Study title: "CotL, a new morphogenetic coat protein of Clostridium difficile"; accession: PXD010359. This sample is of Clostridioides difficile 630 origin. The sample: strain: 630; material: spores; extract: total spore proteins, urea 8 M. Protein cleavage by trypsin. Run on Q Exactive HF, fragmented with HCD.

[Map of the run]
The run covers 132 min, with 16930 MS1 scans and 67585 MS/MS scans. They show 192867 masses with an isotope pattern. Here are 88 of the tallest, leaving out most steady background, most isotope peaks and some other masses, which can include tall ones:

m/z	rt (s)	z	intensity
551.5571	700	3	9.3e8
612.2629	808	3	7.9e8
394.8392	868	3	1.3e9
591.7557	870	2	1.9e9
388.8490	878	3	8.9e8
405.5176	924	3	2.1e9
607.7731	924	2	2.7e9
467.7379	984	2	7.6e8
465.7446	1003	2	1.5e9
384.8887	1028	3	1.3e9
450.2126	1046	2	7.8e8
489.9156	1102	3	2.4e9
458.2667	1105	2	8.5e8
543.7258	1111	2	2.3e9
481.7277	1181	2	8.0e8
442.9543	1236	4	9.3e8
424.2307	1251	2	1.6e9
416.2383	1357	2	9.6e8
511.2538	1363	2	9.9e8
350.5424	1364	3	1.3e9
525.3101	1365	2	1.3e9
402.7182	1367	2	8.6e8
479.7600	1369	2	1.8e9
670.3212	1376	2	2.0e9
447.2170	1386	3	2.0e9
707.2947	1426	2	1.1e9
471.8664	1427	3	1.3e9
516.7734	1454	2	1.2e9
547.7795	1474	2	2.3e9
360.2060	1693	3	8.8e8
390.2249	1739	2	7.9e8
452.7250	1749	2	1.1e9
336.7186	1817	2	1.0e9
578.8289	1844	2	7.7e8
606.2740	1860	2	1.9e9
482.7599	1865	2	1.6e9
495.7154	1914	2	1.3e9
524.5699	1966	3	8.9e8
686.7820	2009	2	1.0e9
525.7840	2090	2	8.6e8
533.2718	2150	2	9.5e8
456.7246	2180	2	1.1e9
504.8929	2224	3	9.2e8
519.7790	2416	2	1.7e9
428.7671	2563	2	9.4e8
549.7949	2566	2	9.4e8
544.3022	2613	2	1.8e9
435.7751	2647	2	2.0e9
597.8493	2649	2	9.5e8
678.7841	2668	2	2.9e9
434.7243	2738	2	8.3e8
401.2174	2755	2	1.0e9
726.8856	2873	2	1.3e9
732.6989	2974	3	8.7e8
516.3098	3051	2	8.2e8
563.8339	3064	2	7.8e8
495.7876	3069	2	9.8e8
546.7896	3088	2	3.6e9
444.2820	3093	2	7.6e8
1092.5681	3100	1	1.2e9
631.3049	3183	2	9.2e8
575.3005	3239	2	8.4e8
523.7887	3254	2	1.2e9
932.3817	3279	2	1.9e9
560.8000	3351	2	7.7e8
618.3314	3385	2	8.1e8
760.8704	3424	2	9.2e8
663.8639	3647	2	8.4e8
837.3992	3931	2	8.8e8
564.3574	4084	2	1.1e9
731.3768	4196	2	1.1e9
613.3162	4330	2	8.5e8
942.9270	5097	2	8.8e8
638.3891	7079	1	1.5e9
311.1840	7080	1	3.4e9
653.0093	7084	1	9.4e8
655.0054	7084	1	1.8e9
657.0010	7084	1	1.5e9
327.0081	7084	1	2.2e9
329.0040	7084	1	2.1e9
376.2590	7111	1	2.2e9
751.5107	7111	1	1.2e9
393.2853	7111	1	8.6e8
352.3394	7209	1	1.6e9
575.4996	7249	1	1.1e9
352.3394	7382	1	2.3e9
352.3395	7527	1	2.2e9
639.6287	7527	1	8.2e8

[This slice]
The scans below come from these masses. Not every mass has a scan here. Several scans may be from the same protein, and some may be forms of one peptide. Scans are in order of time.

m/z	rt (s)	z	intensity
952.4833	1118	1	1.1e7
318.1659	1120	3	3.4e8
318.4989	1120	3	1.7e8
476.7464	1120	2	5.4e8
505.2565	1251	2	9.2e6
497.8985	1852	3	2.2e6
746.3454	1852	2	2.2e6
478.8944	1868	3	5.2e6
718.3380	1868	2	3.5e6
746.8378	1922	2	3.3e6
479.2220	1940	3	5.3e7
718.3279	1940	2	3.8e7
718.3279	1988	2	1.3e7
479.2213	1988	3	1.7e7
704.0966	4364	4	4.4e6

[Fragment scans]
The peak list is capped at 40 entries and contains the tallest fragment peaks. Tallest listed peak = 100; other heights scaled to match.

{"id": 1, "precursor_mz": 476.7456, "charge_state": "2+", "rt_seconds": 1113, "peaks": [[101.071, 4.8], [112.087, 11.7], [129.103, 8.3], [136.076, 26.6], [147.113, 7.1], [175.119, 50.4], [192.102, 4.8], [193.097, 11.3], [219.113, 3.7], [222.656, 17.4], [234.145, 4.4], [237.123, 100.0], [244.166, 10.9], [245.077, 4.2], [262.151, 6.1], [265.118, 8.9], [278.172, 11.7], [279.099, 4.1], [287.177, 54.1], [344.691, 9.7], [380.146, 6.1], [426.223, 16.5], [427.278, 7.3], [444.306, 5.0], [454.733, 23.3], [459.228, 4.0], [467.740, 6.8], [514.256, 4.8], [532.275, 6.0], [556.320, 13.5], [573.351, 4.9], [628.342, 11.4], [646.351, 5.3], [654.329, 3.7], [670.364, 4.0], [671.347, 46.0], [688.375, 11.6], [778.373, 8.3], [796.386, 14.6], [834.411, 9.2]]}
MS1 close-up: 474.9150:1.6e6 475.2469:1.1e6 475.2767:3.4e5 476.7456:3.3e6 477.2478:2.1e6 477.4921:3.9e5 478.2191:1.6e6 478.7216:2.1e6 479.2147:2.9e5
Peptide: TYDELRR - 99%
Peak identities: 112.087 is imm(R-NH3); 136.076 is imm(Y); 175.119 is y1; 237.123 is a2; 245.077 is int DE; 265.118 is b2; 278.172 is y4-H2O^2; 279.099 is int YD; 287.177 is y4^2; 344.691 is y5^2; 380.146 is b3; 426.223 is y6^2; 427.278 is y3-NH3; 444.306 is y3; 467.740 is p-H2O^2; 556.320 is y4-NH3; 573.351 is y4; 670.364 is y5-H2O; 671.347 is y5-NH3; 688.375 is y5; 778.373 is b6; 834.411 is y6-NH3

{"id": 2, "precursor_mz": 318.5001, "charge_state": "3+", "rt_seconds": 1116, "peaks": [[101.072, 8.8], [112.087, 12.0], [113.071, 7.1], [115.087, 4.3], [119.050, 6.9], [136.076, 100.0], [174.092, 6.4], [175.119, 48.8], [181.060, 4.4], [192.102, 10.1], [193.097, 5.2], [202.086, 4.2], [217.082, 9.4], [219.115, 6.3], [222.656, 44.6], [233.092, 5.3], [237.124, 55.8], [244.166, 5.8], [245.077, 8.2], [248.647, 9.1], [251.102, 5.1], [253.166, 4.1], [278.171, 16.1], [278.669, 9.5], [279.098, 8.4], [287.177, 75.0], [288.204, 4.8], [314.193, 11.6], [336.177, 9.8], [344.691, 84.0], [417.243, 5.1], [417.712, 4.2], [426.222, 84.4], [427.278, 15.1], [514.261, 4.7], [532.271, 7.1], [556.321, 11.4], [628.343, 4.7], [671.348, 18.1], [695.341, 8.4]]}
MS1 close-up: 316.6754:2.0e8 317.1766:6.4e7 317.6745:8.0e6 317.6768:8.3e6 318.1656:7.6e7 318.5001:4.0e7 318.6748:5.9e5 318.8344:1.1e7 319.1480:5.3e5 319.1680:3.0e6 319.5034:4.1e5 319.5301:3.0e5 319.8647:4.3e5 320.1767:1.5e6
Peptide: TYDELRR as its M+1 isotope - 99%
Peak identities: 112.087 is imm(R-NH3); 136.076 is imm(Y); 175.119 is y1; 217.082 is int DE-CO; 222.656 is y3^2; 237.124 is a2; 245.077 is int DE; 251.102 is int YD-CO; 278.171 is y4-H2O^2; 279.098 is int YD; 287.177 is y4^2; 314.193 is y2-NH3; 336.177 is y5-NH3^2; 344.691 is y5^2; 417.712 is y6-NH3^2; 426.222 is y6^2; 427.278 is y3-NH3; 514.261 is int DELR; 556.321 is y4-NH3; 671.348 is y5-NH3

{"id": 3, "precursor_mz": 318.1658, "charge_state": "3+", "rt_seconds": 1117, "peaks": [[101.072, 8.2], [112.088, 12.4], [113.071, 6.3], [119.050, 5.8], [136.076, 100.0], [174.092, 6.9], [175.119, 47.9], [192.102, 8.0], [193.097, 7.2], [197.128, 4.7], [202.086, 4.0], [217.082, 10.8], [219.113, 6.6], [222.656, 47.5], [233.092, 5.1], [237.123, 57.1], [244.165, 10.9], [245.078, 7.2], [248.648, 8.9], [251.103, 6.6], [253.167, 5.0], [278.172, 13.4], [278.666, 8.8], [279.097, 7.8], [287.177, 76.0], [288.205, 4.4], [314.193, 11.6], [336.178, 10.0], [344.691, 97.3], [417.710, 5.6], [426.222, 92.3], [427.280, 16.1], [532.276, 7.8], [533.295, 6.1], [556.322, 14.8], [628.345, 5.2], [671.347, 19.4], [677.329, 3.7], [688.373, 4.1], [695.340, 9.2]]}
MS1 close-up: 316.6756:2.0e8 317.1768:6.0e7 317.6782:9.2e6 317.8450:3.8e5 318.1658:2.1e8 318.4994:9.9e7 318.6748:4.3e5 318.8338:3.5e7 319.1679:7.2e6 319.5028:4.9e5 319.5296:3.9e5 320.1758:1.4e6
The same neutral mass as scan 1, in a different charge state and at about the same time. Shared peaks include that scan's y1, y4^2, y5, y5^2 and y6^2.
Peptide: TYDELRR - 99%
Peak identities: 112.088 is imm(R-NH3); 136.076 is imm(Y); 175.119 is y1; 217.082 is int DE-CO; 222.656 is y3^2; 237.123 is a2; 245.078 is int DE; 251.103 is int YD-CO; 278.172 is y4-H2O^2; 278.666 is y4-NH3^2; 279.097 is int YD; 287.177 is y4^2; 314.193 is y2-NH3; 336.178 is y5-NH3^2; 344.691 is y5^2; 417.710 is y6-NH3^2; 426.222 is y6^2; 427.280 is y3-NH3; 556.322 is y4-NH3; 671.347 is y5-NH3; 688.373 is y5

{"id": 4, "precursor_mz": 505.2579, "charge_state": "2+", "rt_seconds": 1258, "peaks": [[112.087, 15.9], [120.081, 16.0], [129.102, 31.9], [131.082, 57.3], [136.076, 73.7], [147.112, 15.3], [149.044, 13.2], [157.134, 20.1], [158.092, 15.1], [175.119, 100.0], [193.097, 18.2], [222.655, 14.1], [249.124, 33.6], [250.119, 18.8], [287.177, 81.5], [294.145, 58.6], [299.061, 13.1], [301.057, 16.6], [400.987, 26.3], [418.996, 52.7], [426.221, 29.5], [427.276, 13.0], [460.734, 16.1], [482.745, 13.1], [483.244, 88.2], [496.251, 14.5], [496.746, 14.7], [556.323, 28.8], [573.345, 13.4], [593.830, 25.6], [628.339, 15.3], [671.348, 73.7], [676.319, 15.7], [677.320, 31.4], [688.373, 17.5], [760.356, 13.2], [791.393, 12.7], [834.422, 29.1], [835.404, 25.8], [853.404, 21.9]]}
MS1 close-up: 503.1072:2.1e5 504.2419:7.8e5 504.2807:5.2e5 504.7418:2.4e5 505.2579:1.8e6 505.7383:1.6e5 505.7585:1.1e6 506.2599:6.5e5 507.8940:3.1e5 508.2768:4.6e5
Against scan 1, this peptide measures about 57.02 Da heavier. Shared peaks include scan 1's y1, y4, y4^2, y5 and y6^2. Moved by the same mass: scan 1's b6 to 835.404.
Peptide: (cam)-TYDELRR - 85%
Peak identities: 112.087 is imm(R-NH3); 131.082 is a1; 136.076 is imm(Y); 158.092 is y1-NH3; 175.119 is y1; 287.177 is y4^2; 294.145 is a2; 426.221 is y6^2; 427.276 is y3-NH3; 496.251 is p-H2O^2; 496.746 is p-NH3^2; 556.323 is y4-NH3; 573.345 is y4; 671.348 is y5-NH3; 688.373 is y5; 834.422 is y6-NH3; 835.404 is b6

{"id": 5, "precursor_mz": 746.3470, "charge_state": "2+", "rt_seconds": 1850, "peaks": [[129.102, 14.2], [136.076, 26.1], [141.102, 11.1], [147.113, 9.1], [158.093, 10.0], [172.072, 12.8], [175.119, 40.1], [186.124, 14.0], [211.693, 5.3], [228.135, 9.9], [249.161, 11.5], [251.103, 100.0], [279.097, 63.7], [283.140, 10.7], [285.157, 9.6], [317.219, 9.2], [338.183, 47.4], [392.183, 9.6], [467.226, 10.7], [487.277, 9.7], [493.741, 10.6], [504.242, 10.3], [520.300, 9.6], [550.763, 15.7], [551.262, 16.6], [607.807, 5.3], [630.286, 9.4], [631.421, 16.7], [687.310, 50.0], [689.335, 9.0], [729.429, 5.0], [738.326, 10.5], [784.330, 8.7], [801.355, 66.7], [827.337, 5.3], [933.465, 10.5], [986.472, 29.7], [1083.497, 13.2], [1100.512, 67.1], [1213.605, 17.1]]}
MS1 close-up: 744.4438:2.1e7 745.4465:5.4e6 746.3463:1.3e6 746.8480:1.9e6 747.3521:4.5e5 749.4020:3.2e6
Peptide: DYINK(cam)NGYEYR - 90%
Peak identities: 136.076 is imm(Y); 158.093 is y1-NH3; 172.072 is int NG; 175.119 is y1; 228.135 is int IN; 251.103 is a2; 279.097 is b2; 338.183 is y2; 392.183 is b3; 467.226 is y3; 493.741 is y7^2; 550.763 is y8^2; 551.262 is y8^2 13C; 630.286 is y4; 687.310 is y5; 784.330 is y6-NH3; 801.355 is y6; 986.472 is y7; 1083.497 is y8-NH3; 1100.512 is y8; 1213.605 is y9

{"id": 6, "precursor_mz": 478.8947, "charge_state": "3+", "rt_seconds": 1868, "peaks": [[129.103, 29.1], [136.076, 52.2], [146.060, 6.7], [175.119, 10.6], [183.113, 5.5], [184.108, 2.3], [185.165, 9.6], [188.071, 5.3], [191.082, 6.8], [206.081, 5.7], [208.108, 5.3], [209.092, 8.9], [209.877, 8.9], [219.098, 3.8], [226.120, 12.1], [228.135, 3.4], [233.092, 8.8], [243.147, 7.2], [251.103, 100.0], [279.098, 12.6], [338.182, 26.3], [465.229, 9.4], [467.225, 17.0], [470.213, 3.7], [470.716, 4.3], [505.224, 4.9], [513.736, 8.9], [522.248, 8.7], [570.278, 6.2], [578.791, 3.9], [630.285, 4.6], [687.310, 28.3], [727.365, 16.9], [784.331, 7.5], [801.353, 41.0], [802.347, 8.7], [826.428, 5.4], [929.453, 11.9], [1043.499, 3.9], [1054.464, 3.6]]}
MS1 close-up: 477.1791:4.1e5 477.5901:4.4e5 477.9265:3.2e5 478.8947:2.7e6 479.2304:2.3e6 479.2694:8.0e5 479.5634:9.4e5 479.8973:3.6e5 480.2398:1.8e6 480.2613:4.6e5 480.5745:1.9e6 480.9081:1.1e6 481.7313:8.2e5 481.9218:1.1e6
Against scan 5, this peptide measures about 57.02 Da lighter. Shared peaks include scan 5's b2, y1, y2, y3, y4, y5 and y6. Moved by the same mass, divided by the ion's charge: scan 5's y7 to 929.453, y7^2 to 465.229, y8 to 1043.499, y8^2 to 522.248.
Peptide: DYINKNGYEYR - 99%
Peak identities: 136.076 is imm(Y); 175.119 is y1; 228.135 is int IN; 243.147 is int NK; 251.103 is a2; 279.098 is b2; 338.182 is y2; 465.229 is y7^2; 467.225 is y3; 513.736 is y8-NH3^2; 522.248 is y8^2; 570.278 is y9-NH3^2; 578.791 is y9^2; 630.285 is y4; 687.310 is y5; 784.331 is y6-NH3; 801.353 is y6; 929.453 is y7; 1043.499 is y8

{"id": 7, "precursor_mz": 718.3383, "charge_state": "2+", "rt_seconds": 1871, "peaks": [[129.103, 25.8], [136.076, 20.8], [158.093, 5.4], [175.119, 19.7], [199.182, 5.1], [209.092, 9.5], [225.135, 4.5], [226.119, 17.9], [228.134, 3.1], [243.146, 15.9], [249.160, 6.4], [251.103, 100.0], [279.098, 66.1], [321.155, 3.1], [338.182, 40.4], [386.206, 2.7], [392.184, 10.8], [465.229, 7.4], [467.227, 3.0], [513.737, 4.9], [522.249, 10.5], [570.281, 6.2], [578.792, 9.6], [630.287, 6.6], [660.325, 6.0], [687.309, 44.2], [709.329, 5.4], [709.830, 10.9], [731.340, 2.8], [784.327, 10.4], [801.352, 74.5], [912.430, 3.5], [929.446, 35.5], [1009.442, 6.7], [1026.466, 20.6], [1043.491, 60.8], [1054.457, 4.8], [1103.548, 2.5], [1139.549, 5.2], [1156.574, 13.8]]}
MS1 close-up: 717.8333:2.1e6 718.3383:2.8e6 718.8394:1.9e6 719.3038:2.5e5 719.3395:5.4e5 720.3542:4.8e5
Peptide: DYINKNGYEYR as its M+1 isotope - 99%
Peak identities: 136.076 is imm(Y); 158.093 is y1-NH3; 175.119 is y1; 228.134 is int IN; 243.146 is int NK; 251.103 is a2; 279.098 is b2; 321.155 is y2-NH3; 338.182 is y2; 392.184 is b3; 465.229 is y7^2; 467.227 is y3; 513.737 is y8-NH3^2; 522.249 is y8^2; 570.281 is y9-NH3^2; 578.792 is y9^2; 630.287 is y4; 660.325 is y10^2; 687.309 is y5; 709.329 is p-NH3^2; 709.830 is p-NH3^2 13C; 731.340 is b6-NH3; 784.327 is y6-NH3; 801.352 is y6; 929.446 is y7; 1026.466 is y8-NH3; 1043.491 is y8; 1139.549 is y9-NH3; 1156.574 is y9

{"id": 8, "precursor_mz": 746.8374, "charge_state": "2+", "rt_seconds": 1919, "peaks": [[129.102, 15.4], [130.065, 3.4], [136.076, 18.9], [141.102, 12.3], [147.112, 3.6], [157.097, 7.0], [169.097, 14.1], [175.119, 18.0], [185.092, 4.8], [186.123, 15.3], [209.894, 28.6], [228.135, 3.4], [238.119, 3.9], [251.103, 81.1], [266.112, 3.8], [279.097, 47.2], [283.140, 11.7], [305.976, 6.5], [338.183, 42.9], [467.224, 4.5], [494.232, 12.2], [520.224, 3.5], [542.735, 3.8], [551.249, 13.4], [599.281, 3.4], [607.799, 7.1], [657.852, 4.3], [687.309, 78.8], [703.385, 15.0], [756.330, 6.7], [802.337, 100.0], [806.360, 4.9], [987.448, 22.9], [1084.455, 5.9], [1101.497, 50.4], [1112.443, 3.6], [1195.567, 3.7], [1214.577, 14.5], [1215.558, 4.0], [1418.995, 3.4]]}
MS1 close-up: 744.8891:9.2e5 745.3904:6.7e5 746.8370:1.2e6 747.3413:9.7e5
Relative to scan 5, the neutral mass is about 0.98 Da heavier. Shared peaks include that scan's b2, y1, y2, y3 and y5. Moved by the same mass, divided by the ion's charge: scan 5's y7 to 987.448, y7^2 to 494.232, y8 to 1101.497, y8^2 to 551.249, y9 to 1214.577.
Peptide: DYINK(cm)NGYEYR - 75%
Peak identities: 136.076 is imm(Y); 175.119 is y1; 228.135 is int IN; 251.103 is a2; 279.097 is b2; 338.183 is y2; 467.224 is y3; 494.232 is y7^2; 542.735 is y8-NH3^2; 551.249 is y8^2; 599.281 is y9-NH3^2; 607.799 is y9^2; 687.309 is y5; 806.360 is b6; 987.448 is y7; 1084.455 is y8-NH3; 1101.497 is y8; 1214.577 is y9

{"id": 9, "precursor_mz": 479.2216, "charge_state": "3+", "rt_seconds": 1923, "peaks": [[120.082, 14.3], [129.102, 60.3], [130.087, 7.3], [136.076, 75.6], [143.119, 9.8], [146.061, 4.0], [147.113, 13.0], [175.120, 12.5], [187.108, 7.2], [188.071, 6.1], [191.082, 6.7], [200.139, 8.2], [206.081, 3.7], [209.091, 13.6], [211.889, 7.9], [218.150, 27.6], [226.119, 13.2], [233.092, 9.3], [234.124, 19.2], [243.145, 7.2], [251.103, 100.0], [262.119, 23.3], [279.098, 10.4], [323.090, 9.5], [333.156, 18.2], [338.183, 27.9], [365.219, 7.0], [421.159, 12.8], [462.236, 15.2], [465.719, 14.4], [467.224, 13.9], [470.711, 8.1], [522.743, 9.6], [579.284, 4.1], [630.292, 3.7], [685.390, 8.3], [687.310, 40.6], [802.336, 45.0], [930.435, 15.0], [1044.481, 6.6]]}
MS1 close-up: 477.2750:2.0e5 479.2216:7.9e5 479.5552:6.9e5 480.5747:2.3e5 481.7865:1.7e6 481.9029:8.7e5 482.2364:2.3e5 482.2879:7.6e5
Against scan 6, the neutral mass is about 0.98 Da heavier. Recurring here: that scan's b2, y1, y2, y3, y4 and y5. Shifted by that mass, divided by the ion's charge: that scan's y6 to 802.336, y7 to 930.435, y7^2 to 465.719, y8 to 1044.481, y8^2 to 522.743.
Peptide: DYINKN(deam)GYEYR - 99%
Peak identities: 136.076 is imm(Y); 175.120 is y1; 243.145 is int NK; 251.103 is a2; 279.098 is b2; 338.183 is y2; 465.719 is y7^2; 467.224 is y3; 522.743 is y8^2; 579.284 is y9^2; 630.292 is y4; 687.310 is y5; 802.336 is y6; 930.435 is y7; 1044.481 is y8

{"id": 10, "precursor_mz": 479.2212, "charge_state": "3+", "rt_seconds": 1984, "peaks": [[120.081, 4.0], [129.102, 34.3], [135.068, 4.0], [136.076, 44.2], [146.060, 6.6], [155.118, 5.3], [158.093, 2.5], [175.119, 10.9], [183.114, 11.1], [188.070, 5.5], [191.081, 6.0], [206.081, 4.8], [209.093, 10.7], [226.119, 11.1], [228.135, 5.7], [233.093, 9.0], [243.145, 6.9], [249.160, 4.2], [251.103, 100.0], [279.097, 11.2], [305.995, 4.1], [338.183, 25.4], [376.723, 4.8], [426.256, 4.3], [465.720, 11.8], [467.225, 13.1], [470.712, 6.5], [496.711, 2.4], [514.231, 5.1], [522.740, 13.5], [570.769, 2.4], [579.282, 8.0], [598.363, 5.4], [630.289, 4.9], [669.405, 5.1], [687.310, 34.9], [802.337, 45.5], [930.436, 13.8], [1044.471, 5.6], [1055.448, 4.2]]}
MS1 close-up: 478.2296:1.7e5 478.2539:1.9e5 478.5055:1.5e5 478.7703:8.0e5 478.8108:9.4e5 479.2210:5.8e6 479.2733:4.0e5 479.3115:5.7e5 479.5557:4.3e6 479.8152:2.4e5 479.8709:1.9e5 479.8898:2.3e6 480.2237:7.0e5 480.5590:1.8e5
Same precursor as scan 9. Recurring here: that scan's y4, y5, y6, y7, y7^2, y8, y8^2 and y9^2.
Peptide: DYINKN(deam)GYEYR - 99%
Peak identities: 136.076 is imm(Y); 158.093 is y1-NH3; 175.119 is y1; 228.135 is int IN; 243.145 is int NK; 251.103 is a2; 279.097 is b2; 338.183 is y2; 465.720 is y7^2; 467.225 is y3; 514.231 is y8-NH3^2; 522.740 is y8^2; 570.769 is y9-NH3^2; 579.282 is y9^2; 630.289 is y4; 687.310 is y5; 802.337 is y6; 930.436 is y7; 1044.471 is y8

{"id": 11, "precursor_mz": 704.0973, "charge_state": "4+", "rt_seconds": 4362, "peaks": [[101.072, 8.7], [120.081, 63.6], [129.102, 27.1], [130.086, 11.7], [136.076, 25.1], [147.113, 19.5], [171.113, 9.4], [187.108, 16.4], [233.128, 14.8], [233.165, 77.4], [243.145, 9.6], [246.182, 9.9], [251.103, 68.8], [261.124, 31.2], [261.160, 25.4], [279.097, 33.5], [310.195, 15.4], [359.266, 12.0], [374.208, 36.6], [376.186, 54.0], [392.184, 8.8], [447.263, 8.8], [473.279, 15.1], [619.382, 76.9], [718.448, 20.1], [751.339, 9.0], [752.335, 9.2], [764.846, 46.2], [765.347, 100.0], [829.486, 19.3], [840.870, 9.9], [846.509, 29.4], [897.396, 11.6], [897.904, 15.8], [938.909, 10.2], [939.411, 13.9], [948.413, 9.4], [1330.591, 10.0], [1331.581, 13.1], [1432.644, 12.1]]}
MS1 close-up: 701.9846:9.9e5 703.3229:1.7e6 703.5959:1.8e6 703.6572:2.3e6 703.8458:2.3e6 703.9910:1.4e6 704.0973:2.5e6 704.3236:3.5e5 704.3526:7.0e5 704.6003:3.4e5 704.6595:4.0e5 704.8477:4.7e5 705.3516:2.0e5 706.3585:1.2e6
Peptide: DYINKN(deam)GYEYRFDNTAQVPYLVK as its M+2 isotope - 65%; alternatively DYINKNGYEYRFDN(deam)TAQVPYLVK as its M+2 isotope - 15%; alternatively DYIN(deam)KNGYEYRFDNTAQVPYLVK as its M+2 isotope - 10%
Peak identities for the first candidate: 101.072 is imm(Q); 120.081 is imm(F); 129.102 is y1-H2O; 130.086 is y1-NH3; 136.076 is imm(Y); 147.113 is y1; 233.128 is int PY-CO; 243.145 is int NK; 246.182 is y2; 251.103 is a2; 261.124 is int PY; 279.097 is b2; 310.195 is y5^2; 359.266 is y3; 374.208 is int PYL; 392.184 is b3; 473.279 is int VPYL; 619.382 is y5; 718.448 is y6; 829.486 is y7-NH3; 846.509 is y7; 897.396 is b14^2; 897.904 is b14^2 13C; 938.909 is b15-H2O^2; 939.411 is b15-NH3^2

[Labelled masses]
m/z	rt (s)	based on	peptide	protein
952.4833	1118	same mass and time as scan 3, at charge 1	TYDELRR	cotE
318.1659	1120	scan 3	TYDELRR	cotE
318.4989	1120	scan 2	TYDELRR as its M+1 isotope	cotE
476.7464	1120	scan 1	TYDELRR	cotE
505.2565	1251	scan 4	(cam)-TYDELRR	cotE
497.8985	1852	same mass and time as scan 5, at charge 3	DYINK(cam)NGYEYR	cotE
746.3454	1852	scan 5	DYINK(cam)NGYEYR	cotE
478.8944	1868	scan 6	DYINKNGYEYR	cotE
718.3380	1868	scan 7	DYINKNGYEYR as its M+1 isotope	cotE
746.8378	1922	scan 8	DYINK(cm)NGYEYR (uncertain)	cotE, if the peptide is right
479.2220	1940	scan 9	DYINKN(deam)GYEYR	cotE
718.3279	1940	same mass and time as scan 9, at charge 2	DYINKN(deam)GYEYR	cotE
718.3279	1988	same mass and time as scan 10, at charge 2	DYINKN(deam)GYEYR	cotE
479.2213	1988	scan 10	DYINKN(deam)GYEYR	cotE
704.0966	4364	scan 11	DYINKN(deam)GYEYRFDNTAQVPYLVK as its M+2 isotope (uncertain)	cotE

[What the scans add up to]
- Scans 1, 2, 3, 4, 5, 6, 7, 9, 10 and 11: 3 peptides of Peroxiredoxin (cotE, Q18BV5). These scans cover residues 616-645 of its 712 residues. Scan 8 may belong here too.